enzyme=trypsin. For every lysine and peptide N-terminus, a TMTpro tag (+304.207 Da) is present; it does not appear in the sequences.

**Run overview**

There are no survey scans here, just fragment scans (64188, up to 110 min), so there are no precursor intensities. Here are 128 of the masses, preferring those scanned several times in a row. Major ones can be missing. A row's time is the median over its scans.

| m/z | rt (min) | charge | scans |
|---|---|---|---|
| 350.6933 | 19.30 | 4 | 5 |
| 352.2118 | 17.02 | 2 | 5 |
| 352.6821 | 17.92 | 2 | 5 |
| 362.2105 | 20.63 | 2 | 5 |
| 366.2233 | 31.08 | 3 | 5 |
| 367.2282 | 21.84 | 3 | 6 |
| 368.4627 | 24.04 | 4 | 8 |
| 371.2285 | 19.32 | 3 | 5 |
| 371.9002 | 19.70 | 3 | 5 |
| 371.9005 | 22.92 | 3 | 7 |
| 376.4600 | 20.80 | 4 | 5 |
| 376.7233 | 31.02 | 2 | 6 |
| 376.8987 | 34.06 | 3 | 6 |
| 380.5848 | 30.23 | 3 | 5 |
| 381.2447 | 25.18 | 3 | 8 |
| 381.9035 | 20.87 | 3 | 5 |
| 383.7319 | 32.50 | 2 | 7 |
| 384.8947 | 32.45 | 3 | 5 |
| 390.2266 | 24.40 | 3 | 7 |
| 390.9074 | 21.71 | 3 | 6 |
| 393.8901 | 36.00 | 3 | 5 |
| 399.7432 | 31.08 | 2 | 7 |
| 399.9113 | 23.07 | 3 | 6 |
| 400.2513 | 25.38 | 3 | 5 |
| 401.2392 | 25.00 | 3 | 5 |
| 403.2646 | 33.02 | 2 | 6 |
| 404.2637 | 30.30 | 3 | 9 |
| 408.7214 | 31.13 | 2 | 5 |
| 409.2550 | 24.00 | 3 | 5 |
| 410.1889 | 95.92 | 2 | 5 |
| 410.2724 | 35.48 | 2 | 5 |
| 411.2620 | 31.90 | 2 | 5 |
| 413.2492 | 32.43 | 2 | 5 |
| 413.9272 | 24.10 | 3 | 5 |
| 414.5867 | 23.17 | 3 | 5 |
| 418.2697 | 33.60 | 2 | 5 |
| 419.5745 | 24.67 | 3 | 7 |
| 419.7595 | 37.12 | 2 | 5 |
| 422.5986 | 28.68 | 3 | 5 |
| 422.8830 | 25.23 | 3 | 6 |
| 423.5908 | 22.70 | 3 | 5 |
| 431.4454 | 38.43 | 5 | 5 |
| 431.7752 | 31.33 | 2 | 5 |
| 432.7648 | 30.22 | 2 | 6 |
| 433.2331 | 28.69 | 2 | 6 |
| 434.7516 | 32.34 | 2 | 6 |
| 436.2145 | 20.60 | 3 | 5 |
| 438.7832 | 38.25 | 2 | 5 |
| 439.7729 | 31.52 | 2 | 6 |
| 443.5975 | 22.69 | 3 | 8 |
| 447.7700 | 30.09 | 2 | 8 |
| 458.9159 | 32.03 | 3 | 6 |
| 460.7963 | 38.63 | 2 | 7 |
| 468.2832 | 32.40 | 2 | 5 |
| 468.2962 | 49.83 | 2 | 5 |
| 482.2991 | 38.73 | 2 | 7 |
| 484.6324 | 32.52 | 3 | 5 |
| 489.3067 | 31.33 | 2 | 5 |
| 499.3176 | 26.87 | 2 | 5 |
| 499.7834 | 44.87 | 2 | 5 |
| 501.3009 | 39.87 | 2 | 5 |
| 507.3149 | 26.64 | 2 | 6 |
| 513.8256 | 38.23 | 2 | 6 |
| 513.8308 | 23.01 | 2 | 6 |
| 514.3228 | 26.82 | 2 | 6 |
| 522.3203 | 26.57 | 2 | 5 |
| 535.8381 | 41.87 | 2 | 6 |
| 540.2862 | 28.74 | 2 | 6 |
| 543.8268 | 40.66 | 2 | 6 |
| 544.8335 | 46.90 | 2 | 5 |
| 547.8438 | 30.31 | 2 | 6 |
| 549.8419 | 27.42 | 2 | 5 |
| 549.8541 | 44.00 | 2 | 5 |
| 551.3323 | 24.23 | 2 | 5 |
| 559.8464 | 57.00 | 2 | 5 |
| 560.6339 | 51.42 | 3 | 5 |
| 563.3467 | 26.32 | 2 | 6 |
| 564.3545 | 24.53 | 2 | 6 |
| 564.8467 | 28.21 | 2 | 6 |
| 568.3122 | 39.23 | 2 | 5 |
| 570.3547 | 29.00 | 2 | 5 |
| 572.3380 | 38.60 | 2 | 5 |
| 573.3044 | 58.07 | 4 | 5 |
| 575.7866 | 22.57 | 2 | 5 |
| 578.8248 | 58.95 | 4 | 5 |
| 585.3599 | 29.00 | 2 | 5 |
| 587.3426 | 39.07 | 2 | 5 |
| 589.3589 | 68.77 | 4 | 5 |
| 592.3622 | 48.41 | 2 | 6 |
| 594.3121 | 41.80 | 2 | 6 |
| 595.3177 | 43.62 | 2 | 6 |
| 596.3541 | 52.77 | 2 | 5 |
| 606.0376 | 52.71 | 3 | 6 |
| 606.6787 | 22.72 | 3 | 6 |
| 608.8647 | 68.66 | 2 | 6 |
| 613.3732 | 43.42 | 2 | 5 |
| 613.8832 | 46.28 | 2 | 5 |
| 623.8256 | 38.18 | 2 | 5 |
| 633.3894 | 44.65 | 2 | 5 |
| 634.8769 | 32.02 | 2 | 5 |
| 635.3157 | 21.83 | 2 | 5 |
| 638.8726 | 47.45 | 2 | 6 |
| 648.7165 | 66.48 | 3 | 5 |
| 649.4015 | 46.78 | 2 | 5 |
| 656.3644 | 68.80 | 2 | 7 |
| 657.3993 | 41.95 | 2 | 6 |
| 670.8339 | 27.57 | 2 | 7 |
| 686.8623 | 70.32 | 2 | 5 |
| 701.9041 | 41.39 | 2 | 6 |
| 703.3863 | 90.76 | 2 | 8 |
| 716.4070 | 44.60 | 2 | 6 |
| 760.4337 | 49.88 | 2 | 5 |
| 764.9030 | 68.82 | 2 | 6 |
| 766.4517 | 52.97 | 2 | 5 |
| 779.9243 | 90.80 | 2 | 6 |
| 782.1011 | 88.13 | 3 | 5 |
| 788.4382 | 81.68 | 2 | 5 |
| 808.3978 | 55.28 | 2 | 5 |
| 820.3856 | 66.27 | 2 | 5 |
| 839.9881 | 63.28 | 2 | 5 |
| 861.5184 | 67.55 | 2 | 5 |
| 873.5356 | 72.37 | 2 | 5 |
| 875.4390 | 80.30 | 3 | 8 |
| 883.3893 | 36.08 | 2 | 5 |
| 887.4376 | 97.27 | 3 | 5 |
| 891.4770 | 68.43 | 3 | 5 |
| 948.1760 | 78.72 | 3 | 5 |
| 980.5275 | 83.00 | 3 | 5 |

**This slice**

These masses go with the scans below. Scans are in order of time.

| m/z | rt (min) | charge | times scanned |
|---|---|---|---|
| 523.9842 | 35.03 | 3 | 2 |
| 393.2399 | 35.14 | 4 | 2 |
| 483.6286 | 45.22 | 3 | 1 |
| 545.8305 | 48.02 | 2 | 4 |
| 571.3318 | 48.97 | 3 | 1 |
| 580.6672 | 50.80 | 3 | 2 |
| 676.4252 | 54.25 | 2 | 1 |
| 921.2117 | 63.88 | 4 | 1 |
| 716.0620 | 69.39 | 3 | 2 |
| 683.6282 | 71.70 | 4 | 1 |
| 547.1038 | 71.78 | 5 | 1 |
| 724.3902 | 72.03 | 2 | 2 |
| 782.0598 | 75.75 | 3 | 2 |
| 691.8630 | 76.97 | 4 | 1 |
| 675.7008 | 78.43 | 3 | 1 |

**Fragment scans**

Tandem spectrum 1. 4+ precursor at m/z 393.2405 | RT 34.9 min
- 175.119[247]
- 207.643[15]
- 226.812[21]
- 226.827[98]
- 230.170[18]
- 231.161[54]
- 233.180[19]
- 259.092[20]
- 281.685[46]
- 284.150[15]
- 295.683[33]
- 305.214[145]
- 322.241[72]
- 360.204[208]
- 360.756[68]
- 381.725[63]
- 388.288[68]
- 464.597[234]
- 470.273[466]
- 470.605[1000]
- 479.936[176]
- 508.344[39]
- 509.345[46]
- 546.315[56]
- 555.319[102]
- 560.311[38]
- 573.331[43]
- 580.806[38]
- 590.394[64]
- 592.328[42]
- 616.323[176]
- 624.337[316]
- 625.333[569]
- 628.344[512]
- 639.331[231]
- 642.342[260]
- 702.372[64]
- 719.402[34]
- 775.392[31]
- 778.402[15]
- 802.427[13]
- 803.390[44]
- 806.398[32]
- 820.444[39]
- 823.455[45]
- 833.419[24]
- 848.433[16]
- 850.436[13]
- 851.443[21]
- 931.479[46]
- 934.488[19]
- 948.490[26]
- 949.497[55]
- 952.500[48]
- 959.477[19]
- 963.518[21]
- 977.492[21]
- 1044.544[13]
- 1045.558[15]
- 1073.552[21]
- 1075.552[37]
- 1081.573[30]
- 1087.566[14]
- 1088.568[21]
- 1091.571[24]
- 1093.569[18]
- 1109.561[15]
What each peak is: 175.12 is y1+ +R, 360.76 is y3++ +IK, 555.32 is y6++ +EEM, 231.16 is b1++ +R, 295.68 is b2++ +E, 719.40 is b3+ +E, 360.20 is b3++, 850.44 is b4+ +M, 963.52 is b5+ +I, 590.39 is y2-NH3+, 546.32 is y6-H2O++, 573.33 is b2-NH3+, 702.37 is b3-NH3+, 833.42 is b4-NH3+, 305.21 is cleaved tag
Suggested sequence: REEMIKR 0.99

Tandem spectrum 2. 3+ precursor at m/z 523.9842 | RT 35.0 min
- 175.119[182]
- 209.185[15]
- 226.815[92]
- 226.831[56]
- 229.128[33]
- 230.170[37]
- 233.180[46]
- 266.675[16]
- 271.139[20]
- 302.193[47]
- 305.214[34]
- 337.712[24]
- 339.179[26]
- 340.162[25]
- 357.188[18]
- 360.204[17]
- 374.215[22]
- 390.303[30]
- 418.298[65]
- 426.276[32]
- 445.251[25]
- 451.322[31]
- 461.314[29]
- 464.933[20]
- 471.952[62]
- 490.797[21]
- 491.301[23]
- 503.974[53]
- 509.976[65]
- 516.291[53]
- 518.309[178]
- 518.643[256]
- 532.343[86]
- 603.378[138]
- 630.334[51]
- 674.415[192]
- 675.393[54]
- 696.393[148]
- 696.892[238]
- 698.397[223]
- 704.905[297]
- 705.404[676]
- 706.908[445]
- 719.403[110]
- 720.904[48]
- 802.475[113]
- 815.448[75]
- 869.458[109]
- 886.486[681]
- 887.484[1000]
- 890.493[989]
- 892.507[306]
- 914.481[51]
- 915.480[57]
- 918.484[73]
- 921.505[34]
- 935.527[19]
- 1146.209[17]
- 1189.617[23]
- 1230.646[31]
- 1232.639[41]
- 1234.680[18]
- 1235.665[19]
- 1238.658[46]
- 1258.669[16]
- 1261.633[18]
Same neutral mass as scan 1, in a different charge state and at about the same time. Recurring here: scan 1's b3+, b3++ and y1+.
What each peak is: 175.12 is y1+ +R, 426.28 is y4++ +MIK, 490.80 is y5++ +E, 461.31 is b1+ +R, 719.40 is b3+ +EE, 360.20 is b3++, 518.31 is precursor-NH3+++, 305.21 is cleaved tag, 491.30 is y5++ M+1, 518.64 is precursor-NH3+++ M+1
Suggested sequence: REEMIKR 0.85; alternatively something unlisted 0.15

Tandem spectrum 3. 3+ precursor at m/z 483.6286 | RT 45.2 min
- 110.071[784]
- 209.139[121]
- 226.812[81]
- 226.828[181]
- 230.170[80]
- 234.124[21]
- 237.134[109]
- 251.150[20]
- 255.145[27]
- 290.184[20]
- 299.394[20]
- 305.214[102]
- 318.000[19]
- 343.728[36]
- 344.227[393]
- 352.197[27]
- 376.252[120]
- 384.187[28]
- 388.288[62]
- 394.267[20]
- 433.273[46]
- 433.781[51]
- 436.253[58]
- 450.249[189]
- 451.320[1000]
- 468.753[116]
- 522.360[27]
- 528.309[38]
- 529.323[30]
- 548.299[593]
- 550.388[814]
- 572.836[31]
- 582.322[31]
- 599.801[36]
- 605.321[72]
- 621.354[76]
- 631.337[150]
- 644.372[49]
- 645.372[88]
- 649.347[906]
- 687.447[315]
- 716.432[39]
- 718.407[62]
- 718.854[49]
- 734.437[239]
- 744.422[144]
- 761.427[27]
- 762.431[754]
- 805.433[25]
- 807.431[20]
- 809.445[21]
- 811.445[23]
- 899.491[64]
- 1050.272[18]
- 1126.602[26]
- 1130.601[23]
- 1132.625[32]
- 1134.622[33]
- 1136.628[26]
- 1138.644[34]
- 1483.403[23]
What each peak is: 451.32 is y1+ +K, 550.39 is y2+ +V, 687.45 is y3+ +H, 344.23 is y3++, 376.25 is b1+ +A, 433.27 is b2+ +G, 548.30 is b3+ +D, 649.35 is b4+ +T, 762.43 is b5+ +I, 899.49 is b6+ +H, 450.25 is b6++, 528.31 is y7-H2O++, 631.34 is b4-H2O+, 744.42 is b5-H2O+, 621.35 is a4+, 734.44 is a5+, 209.14 is internal HV-CO, 237.13 is internal HV, 251.15 is internal IH, 352.20 is internal TIH, 110.07 is imm. H, 305.21 is cleaved tag
Suggested sequence: AGDTIHVK 0.99

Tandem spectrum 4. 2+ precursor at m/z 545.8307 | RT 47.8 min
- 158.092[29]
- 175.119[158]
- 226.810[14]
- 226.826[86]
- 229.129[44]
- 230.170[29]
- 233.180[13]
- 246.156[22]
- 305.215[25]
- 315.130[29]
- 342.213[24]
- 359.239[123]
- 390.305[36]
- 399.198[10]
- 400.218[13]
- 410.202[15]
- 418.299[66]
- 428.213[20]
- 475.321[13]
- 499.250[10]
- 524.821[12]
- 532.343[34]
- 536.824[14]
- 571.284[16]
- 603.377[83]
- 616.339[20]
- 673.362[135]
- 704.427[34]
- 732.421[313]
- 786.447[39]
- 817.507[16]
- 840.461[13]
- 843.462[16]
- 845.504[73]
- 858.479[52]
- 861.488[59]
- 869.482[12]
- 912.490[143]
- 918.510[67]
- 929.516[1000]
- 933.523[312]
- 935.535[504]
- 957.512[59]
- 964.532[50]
What each peak is: 175.12 is y1+ +R, 246.16 is y2+ +A, 359.24 is y3+ +I, 616.34 is y6+ +GAE, 673.36 is y7+ +G, 418.30 is b1+ +L, 475.32 is b2+ +G, 532.34 is b3+ +G, 603.38 is b4+ +A, 732.42 is b5+ +E, 845.50 is b6+ +I, 158.09 is y1-NH3+, 229.13 is y2-NH3+, 342.21 is y3-NH3+, 390.31 is a1+, 704.43 is a5+, 817.51 is a6+, 536.82 is precursor-H2O++, 315.13 is internal GGAE, 305.22 is cleaved tag
Suggested sequence: LGGAEIAR 0.99

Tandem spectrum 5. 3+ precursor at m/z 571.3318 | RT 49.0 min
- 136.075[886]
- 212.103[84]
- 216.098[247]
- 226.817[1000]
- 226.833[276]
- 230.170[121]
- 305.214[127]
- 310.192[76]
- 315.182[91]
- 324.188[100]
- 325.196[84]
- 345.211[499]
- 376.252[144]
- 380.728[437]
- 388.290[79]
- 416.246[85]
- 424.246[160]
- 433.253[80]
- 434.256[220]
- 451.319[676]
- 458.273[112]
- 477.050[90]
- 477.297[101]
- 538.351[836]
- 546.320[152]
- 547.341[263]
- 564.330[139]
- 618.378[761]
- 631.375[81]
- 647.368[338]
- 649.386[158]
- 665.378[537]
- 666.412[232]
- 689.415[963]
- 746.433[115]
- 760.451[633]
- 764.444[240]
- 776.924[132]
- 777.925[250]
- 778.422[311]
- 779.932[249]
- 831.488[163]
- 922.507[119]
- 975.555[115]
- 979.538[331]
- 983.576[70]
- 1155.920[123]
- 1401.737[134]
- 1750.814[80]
What each peak is: 451.32 is y1+ +K, 538.35 is y2+ +S, 666.41 is y3+ +Q, 434.26 is b1+ +E, 547.34 is b2+ +I, 618.38 is b3+ +A, 689.42 is b4+ +A, 760.45 is b5+ +A, 831.49 is b6+ +A, 649.39 is y3-NH3+, 325.20 is y3-NH3++, 216.10 is internal ASG, 305.21 is cleaved tag
Suggested sequence: EIAAAASGAQSK 0.99

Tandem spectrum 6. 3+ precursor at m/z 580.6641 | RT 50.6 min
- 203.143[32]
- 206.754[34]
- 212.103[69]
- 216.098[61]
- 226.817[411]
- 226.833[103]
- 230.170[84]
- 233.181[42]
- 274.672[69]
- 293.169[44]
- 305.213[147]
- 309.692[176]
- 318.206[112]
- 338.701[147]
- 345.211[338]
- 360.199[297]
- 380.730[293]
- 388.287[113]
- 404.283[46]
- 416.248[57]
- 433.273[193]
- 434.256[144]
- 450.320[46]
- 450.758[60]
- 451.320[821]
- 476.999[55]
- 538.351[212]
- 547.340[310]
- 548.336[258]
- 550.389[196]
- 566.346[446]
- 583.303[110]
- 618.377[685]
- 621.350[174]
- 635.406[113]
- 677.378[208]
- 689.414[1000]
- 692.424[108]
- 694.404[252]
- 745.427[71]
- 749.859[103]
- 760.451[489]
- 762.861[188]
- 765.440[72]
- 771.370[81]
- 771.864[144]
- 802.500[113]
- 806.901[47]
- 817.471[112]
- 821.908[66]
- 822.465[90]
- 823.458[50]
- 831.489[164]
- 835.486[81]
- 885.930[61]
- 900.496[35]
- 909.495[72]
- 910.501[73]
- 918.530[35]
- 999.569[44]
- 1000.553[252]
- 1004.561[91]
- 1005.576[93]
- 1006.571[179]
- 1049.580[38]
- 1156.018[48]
Compared with scan 5, this peptide measures about 28.00 Da heavier. The peaks in common include scan 5's b1+, b2+, b3+, b4+, b5+, b6+ and y1+. Moved by the same mass: scan 5's y2+ to 566.35, y3+ to 694.40.
What each peak is: 451.32 is y1+ +K, 566.35 is y2+ +S[Formyl], 694.40 is y3+ +Q, 765.44 is y4+ +A, 822.47 is y5+ +G, 909.50 is y6+ +S, 434.26 is b1+ +E, 547.34 is b2+ +I, 618.38 is b3+ +A, 689.41 is b4+ +A, 760.45 is b5+ +A, 831.49 is b6+ +A, 548.34 is y2-H2O+, 274.67 is y2-H2O++, 677.38 is y3-NH3+, 338.70 is y3-H2O++, 216.10 is internal ASG, 305.21 is cleaved tag, 910.50 is y6+ M+1
Suggested sequence: EIAAAASGAQS[Formyl]K 0.90

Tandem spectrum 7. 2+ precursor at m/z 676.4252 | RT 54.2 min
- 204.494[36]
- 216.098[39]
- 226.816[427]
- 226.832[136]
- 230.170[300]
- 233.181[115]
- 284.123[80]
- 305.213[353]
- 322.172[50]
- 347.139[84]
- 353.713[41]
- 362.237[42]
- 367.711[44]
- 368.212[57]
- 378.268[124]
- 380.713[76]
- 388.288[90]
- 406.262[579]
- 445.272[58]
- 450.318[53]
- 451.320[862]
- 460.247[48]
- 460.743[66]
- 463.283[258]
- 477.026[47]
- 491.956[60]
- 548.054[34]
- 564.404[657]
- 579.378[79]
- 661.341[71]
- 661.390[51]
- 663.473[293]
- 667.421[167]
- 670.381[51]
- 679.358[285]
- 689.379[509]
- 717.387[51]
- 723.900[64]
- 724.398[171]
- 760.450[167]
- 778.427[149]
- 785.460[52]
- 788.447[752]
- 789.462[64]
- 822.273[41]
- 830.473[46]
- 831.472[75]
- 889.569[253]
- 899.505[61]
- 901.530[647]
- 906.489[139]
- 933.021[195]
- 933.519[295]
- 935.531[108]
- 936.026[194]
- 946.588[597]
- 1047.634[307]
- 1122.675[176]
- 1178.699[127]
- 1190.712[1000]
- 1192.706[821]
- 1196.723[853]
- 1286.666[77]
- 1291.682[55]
What each peak is: 451.32 is y1+ +K, 564.40 is y2+ +L, 663.47 is y3+ +V, 889.57 is y5+ +PE, 946.59 is y6+ +G, 406.26 is b1+ +T, 463.28 is b2+ +G, 689.38 is b4+ +PE, 788.45 is b5+ +V, 901.53 is b6+ +L, 445.27 is b2-H2O+, 378.27 is a1+, 760.45 is a5+, 667.42 is precursor-H2O++, 284.12 is internal GPE, 305.21 is cleaved tag
Suggested sequence: TGPEVLK 0.90

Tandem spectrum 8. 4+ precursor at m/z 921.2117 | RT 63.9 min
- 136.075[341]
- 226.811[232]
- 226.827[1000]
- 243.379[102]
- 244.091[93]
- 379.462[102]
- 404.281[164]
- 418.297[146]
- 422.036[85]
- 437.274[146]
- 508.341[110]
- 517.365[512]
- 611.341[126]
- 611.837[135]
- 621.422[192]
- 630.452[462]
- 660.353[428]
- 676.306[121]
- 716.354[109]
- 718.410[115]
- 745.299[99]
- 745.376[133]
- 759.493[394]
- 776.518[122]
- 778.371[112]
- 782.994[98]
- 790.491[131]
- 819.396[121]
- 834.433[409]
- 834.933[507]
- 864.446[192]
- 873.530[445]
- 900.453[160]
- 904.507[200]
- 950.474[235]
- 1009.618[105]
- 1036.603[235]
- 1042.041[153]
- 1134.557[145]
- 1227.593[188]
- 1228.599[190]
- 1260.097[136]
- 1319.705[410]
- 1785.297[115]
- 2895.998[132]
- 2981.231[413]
What each peak is: 676.31 is y6+, 611.84 is y8++ +NK, 1319.71 is y9+ +P, 660.35 is y9++, 834.43 is y12++ +PNH, 950.47 is y14++ +TM, 418.30 is b1+ +L, 517.37 is b2+ +V, 630.45 is b3+ +I, 759.49 is b4+ +E, 873.53 is b5+ +N, 1036.60 is b6+ +Y, 244.09 is internal EN, 136.08 is imm. Y, 834.93 is y12++ M+1
Suggested sequence: LVIENYQGEGEM[Oxidation]VTMPNHPNKPEMGSR 0.80; alternatively LVIENYQGEGEMVTM[Oxidation]PNHPNKPEMGSR 0.05
These differ only in where the modification sits.

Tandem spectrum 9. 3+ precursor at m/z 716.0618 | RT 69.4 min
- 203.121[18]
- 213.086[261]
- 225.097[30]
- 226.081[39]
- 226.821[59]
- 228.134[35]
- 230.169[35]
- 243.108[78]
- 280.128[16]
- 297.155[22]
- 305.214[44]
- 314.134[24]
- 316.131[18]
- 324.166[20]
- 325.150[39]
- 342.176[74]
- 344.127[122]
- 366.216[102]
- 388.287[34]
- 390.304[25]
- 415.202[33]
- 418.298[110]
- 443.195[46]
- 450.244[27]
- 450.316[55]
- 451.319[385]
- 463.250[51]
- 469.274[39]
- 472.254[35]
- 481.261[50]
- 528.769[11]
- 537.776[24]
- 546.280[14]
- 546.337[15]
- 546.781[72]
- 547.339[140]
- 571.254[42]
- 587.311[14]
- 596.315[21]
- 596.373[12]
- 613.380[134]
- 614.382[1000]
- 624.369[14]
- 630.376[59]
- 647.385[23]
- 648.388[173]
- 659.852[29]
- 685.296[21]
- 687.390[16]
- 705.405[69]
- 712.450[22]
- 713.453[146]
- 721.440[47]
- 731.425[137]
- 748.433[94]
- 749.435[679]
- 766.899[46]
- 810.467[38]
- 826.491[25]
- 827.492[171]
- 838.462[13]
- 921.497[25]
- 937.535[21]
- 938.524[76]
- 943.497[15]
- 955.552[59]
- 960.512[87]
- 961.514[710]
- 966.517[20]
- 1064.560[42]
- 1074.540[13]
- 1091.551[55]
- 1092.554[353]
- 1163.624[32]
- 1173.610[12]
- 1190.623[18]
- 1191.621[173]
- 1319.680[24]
What each peak is: 451.32 is y1+ +K, 614.38 is y2+ +Y, 713.45 is y3+ +V, 827.49 is y4+ +N, 955.55 is y5+ +Q, 418.30 is b1+ +I, 547.34 is b2+ +E, 648.39 is b3+ +T, 749.44 is b4+ +T, 961.51 is b6+ +PD, 1092.55 is b7+ +M, 1191.62 is b8+ +V, 1319.68 is b9+ +Q, 596.37 is y2-H2O+, 810.47 is y4-NH3+, 938.52 is y5-NH3+, 630.38 is b3-H2O+, 731.43 is b4-H2O+, 943.50 is b6-H2O+, 1074.54 is b7-H2O+, 1173.61 is b8-H2O+, 390.30 is a1+, 721.44 is a4+, 1064.56 is a7+, 1163.62 is a8+, 213.09 is internal PD, 228.13 is internal VQ, 243.11 is internal QN, 314.13 is internal TPD, 342.18 is internal VQN, 344.13 is internal PDM, 443.20 is internal PDMV, 571.25 is internal PDMVQ, 685.30 is internal PDMVQN, 305.21 is cleaved tag
Suggested sequence: IETTPDMVQNVYK 0.99

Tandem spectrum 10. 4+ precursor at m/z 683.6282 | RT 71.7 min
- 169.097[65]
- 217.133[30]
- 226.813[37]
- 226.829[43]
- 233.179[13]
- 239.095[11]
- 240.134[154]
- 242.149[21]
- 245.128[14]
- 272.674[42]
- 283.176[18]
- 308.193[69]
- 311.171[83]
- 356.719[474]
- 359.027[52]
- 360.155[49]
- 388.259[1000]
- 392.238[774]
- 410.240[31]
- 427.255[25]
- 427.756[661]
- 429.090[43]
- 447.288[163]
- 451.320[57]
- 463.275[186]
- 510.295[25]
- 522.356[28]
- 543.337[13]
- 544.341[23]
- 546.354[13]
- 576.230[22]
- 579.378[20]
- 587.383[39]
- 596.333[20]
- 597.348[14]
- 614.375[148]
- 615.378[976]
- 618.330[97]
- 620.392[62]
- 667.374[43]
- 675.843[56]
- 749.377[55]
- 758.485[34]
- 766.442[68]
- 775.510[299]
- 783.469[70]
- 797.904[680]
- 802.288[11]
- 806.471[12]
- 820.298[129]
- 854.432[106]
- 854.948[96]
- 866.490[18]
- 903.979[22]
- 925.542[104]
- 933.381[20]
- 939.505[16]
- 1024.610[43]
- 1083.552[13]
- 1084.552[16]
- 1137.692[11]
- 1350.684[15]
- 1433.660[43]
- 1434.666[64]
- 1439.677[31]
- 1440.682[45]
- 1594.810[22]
What each peak is: 451.32 is y1+ +K, 522.36 is y2+ +A, 775.51 is y4+ +PR, 388.26 is y4++, 510.30 is y6++ +ED, 618.33 is y8++ +TD, 1350.68 is y9+ +D, 675.84 is y9++, 749.38 is y10++ +F, 1594.81 is y11+ +P, 797.90 is y11++, 903.98 is y13++ +VI, 939.51 is y14++ +A, 447.29 is b2+ +AA, 544.34 is b3+ +P, 615.38 is b4+ +A, 783.47 is b6+ +PA, 925.54 is b8+ +AA, 1024.61 is b9+ +V, 1137.69 is b10+ +I, 758.49 is y4-NH3+, 587.38 is a4+, 169.10 is internal AP, 217.13 is internal PF-CO, 240.13 is internal APA, 242.15 is internal AAV, 245.13 is internal PF, 311.17 is internal APAA, 360.16 is internal PFD, 410.24 is internal PAAAV, 576.23 is internal PFDTD
Suggested sequence: AAPAPAAAVIPFDTDEDPRAK 0.99
Probably co-isolated: YAQVMADVTGEQK, charge 3, m/z 683.37; its peaks: 579.38 is y2+, 667.37 is b3+, 766.44 is b4+, 866.49 is y5+, 1083.55 is b7+

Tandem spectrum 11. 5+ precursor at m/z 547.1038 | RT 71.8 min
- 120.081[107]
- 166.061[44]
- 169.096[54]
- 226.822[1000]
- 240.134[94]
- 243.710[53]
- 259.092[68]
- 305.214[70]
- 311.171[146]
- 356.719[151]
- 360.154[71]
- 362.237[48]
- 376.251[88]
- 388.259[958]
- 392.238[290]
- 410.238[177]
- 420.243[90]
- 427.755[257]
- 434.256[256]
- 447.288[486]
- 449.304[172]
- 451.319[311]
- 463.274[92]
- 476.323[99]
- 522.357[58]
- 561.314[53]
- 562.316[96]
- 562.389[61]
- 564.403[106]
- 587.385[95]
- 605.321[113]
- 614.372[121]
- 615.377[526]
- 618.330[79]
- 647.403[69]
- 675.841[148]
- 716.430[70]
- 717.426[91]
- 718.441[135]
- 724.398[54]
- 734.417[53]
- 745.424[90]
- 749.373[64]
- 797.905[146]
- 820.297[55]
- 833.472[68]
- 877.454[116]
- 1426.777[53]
Same neutral mass as scan 10, in a different charge state and at about the same time. Shared peaks include that scan's b4+, y1+, y2+, y4++, y8++, y9++, y10++ and y11++.
What each peak is: 451.32 is y1+ +K, 522.36 is y2+ +A, 226.82 is y3+++ +R, 388.26 is y4++ +P, 618.33 is y8++, 675.84 is y9++ +D, 749.37 is y10++ +F, 797.91 is y11++ +P, 376.25 is b1+ +A, 447.29 is b2+ +A, 615.38 is b4+ +PA, 587.39 is a4+, 169.10 is internal AP, 240.13 is internal APA, 311.17 is internal APAA, 360.15 is internal PFD, 410.24 is internal PAAAV, 120.08 is imm. F, 305.21 is cleaved tag
Suggested sequence: AAPAPAAAVIPFDTDEDPRAK 0.99

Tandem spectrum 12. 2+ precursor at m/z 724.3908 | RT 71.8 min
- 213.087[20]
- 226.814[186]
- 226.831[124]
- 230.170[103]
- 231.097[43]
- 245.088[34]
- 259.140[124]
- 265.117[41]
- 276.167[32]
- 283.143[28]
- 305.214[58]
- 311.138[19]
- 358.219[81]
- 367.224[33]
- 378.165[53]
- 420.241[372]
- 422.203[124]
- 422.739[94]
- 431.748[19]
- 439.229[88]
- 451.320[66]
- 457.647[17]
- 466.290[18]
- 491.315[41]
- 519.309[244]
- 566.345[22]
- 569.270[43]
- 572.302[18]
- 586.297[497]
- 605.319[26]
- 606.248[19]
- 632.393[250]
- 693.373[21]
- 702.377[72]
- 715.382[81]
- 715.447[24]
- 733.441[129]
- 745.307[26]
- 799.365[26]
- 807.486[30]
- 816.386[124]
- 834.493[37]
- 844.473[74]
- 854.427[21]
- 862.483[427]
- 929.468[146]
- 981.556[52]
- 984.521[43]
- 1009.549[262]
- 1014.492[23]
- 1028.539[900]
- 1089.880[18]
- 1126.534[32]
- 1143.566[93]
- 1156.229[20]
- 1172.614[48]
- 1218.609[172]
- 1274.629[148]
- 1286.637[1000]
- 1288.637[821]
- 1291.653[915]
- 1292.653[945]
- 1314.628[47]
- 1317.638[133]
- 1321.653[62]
What each peak is: 276.17 is y2+ +TR, 439.23 is y3+ +Y, 586.30 is y4+ +F, 816.39 is y6+ +TE, 929.47 is y7+ +I, 1028.54 is y8+ +V, 420.24 is b1+ +D, 519.31 is b2+ +V, 632.39 is b3+ +I, 733.44 is b4+ +T, 862.48 is b5+ +E, 1009.55 is b6+ +F, 1172.61 is b7+ +Y, 259.14 is y2-NH3+, 422.20 is y3-NH3+, 569.27 is y4-NH3+, 799.37 is y6-NH3+, 844.47 is b5-H2O+, 491.32 is a2+, 834.49 is a5+, 981.56 is a6+, 715.38 is precursor-H2O++, 213.09 is internal TE-H2O, 231.10 is internal TE, 265.12 is internal YT, 283.14 is internal FY-CO, 311.14 is internal FY, 378.17 is internal TEF, 305.21 is cleaved tag
Suggested sequence: DVITEFYTR 0.99

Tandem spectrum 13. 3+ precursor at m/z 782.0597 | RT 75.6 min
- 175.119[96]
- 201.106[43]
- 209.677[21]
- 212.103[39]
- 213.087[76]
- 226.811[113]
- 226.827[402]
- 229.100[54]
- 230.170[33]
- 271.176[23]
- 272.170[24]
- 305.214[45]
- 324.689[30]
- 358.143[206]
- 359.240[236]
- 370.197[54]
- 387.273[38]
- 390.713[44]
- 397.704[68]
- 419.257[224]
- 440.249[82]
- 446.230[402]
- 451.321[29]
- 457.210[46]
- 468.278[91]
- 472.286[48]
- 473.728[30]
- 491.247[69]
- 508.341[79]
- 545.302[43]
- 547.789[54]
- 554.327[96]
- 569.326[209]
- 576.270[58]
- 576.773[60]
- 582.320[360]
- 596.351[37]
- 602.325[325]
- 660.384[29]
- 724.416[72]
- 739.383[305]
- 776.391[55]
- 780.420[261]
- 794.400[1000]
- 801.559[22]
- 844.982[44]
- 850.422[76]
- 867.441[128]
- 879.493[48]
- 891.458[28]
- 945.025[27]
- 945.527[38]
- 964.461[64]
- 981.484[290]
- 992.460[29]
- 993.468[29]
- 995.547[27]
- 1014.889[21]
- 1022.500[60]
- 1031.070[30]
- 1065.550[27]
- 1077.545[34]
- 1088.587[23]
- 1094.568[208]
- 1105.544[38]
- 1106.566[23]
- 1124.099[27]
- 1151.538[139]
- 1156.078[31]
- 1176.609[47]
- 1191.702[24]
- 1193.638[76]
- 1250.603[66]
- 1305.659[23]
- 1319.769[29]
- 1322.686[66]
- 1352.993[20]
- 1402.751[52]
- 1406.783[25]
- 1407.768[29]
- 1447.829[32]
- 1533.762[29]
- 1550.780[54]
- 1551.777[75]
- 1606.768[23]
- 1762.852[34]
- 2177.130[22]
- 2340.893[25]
What each peak is: 175.12 is y1+ +R, 359.24 is y3+ +AL, 545.30 is y5+ +AD, 602.33 is y6+ +G, 739.38 is y7+ +H, 370.20 is y7++, 867.44 is y8+ +Q, 981.48 is y9+ +N, 491.25 is y9++, 1094.57 is y10+ +L, 547.79 is y10++, 1193.64 is y11+ +V, 1322.69 is y12+ +E, 1550.78 is y14+ +PM, 1762.85 is y16+ +PD, 419.26 is b1+ +N, 582.32 is b2+ +Y, 794.40 is b4+ +PD, 891.46 is b5+ +P, 1022.50 is b6+ +M, 1151.54 is b7+ +E, 1250.60 is b8+ +V, 993.47 is b15++, 271.18 is y2-NH3+, 850.42 is y8-NH3+, 964.46 is y9-NH3+, 1077.55 is y10-NH3+, 1176.61 is y11-NH3+, 1305.66 is y12-NH3+, 554.33 is a2+, 776.39 is precursor-NH3+++, 201.11 is internal PM-CO, 213.09 is internal PD, 229.10 is internal PM, 358.14 is internal PME, 457.21 is internal PMEV, 305.21 is cleaved tag, 1551.78 is y14+ M+1
Suggested sequence: NYPDPMEVLNQHGADALR 0.99
Probably co-isolated: YTPNVADATEAQIQQATKDSIPR, charge 4, m/z 782.17; its peaks: 272.17 is y2+, 472.29 is y4+, 569.33 is b2+, 780.42 is b4+, 879.49 is b5+, 1065.55 is b7+, 1191.70 is y8+

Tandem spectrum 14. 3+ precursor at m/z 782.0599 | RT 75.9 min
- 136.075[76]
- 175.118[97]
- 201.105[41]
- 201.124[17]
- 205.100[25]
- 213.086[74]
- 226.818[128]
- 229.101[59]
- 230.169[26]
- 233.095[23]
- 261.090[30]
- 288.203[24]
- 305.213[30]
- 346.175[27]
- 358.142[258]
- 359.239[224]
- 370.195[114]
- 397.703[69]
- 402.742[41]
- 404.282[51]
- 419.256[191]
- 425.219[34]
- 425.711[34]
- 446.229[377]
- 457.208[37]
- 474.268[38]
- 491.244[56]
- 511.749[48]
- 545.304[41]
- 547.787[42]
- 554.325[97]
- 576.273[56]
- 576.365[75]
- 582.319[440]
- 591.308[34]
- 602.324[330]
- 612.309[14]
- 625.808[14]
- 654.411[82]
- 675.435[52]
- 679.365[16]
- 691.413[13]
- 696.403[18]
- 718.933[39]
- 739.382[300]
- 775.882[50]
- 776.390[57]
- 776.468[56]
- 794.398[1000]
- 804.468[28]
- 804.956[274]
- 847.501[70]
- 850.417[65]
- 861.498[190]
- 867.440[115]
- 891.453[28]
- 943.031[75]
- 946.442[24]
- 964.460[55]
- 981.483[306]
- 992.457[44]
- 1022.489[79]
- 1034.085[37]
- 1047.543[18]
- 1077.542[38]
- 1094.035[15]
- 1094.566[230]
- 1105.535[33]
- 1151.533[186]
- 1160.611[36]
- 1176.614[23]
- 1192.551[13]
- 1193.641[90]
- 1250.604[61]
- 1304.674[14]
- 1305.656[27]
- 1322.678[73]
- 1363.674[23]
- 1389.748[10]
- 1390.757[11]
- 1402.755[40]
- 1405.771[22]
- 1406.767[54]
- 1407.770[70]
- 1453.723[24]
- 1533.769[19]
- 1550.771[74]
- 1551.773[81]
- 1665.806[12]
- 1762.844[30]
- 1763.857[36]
The same precursor as scan 13 and at about the same time. Shared peaks include that scan's y9+, y9++, y10+, y10++, y11+, y12+, y14+ and y16+.
What each peak is: 175.12 is y1+ +R, 288.20 is y2+ +L, 359.24 is y3+ +A, 474.27 is y4+ +D, 545.30 is y5+ +A, 602.32 is y6+ +G, 739.38 is y7+ +H, 370.20 is y7++, 867.44 is y8+ +Q, 981.48 is y9+ +N, 491.24 is y9++, 1094.57 is y10+ +L, 547.79 is y10++, 1193.64 is y11+ +V, 1322.68 is y12+ +E, 1453.72 is y13+ +M, 1550.77 is y14+ +P, 775.88 is y14++, 1665.81 is y15+ +D, 1762.84 is y16+ +P, 419.26 is b1+ +N, 582.32 is b2+ +Y, 679.37 is b3+ +P, 794.40 is b4+ +D, 891.45 is b5+ +P, 1022.49 is b6+ +M, 1151.53 is b7+ +E, 1250.60 is b8+ +V, 1363.67 is b9+ +L, 850.42 is y8-NH3+, 425.22 is y8-H2O++, 425.71 is y8-NH3++, 964.46 is y9-NH3+, 1077.54 is y10-NH3+, 1176.61 is y11-NH3+, 1304.67 is y12-H2O+, 1305.66 is y12-NH3+, 554.33 is a2+, 776.39 is precursor-NH3+++, 201.11 is internal PM-CO, 213.09 is internal PD, 229.10 is internal PM, 233.10 is internal ME-CO, 261.09 is internal ME, 358.14 is internal PME, 457.21 is internal PMEV, 136.08 is imm. Y, 305.21 is cleaved tag, 1551.77 is y14+ M+1, 1763.86 is y16+ M+1
Suggested sequence: NYPDPMEVLNQHGADALR 0.99

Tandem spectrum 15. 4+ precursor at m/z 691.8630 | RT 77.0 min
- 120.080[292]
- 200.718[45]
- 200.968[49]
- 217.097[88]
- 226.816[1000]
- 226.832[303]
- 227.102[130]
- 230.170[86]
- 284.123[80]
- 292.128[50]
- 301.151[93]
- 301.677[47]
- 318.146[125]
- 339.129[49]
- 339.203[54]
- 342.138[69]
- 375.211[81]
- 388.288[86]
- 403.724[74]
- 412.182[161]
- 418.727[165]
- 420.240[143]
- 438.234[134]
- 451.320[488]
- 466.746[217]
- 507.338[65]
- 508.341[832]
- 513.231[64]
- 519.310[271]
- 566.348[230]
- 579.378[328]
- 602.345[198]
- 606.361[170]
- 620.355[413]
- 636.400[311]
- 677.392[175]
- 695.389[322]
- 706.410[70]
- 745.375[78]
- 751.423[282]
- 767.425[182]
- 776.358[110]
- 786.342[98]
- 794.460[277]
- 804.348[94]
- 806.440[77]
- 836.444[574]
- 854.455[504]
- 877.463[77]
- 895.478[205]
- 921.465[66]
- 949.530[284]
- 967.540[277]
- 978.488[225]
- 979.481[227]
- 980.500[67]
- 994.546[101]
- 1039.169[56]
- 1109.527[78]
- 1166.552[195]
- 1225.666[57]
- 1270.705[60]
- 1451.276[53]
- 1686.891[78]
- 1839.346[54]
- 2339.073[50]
What each peak is: 451.32 is y1+ +K, 508.34 is y2+ +G, 579.38 is y3+ +A, 636.40 is y4+ +G, 751.42 is y5+ +N[Deamidated], 895.48 is y7+ +GS, 994.55 is y8+ +V, 420.24 is b1+ +D, 519.31 is b2+ +V, 620.36 is b3+ +T, 767.43 is b4+ +F, 854.46 is b5+ +S, 967.54 is b6+ +L, 877.46 is y7-H2O+, 602.35 is b3-H2O+, 836.44 is b5-H2O+, 949.53 is b6-H2O+, 227.10 is internal PE, 284.12 is internal PEG, 292.13 is internal SGF, 412.18 is internal PEGQ, 513.23 is internal PEGQT, 120.08 is imm. F
Suggested sequence: DVTFSLPEGQTSGFVGSN[Deamidated]GAGK 0.99

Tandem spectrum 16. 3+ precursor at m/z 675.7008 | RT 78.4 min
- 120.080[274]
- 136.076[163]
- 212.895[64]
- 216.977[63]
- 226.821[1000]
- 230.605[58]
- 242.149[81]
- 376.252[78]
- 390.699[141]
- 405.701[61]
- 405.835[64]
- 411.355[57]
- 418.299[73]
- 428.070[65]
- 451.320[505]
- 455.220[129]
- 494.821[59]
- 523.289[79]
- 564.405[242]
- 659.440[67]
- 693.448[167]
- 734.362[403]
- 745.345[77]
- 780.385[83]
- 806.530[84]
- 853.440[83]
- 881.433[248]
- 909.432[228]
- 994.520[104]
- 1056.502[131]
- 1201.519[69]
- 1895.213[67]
What each peak is: 451.32 is y1+ +K, 564.41 is y2+ +L, 693.45 is y3+ +E, 806.53 is y4+ +L, 376.25 is b1+ +A, 523.29 is b2+ +M[Oxidation], 780.39 is b4+ +QE, 909.43 is b5+ +E, 1056.50 is b6+ +F, 881.43 is a5+, 120.08 is imm. F, 136.08 is imm. Y
Suggested sequence: AM[Oxidation]QEEFYLELK 0.99

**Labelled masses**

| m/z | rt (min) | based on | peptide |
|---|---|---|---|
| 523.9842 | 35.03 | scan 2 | REEMIKR |
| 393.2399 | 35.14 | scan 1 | REEMIKR |
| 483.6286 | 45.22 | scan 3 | AGDTIHVK |
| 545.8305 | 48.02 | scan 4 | LGGAEIAR |
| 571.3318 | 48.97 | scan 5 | EIAAAASGAQSK |
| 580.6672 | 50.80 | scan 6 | EIAAAASGAQS[Formyl]K |
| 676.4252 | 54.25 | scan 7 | TGPEVLK |
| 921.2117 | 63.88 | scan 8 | LVIENYQGEGEM[Oxidation]VTMPNHPNKPEMGSR (site uncertain) |
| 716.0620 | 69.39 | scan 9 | IETTPDMVQNVYK |
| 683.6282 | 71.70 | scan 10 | AAPAPAAAVIPFDTDEDPRAK |
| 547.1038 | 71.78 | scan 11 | AAPAPAAAVIPFDTDEDPRAK |
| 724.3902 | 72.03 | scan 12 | DVITEFYTR |
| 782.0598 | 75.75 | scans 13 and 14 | NYPDPMEVLNQHGADALR |
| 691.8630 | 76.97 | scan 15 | DVTFSLPEGQTSGFVGSN[Deamidated]GAGK |
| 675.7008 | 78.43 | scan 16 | AM[Oxidation]QEEFYLELK |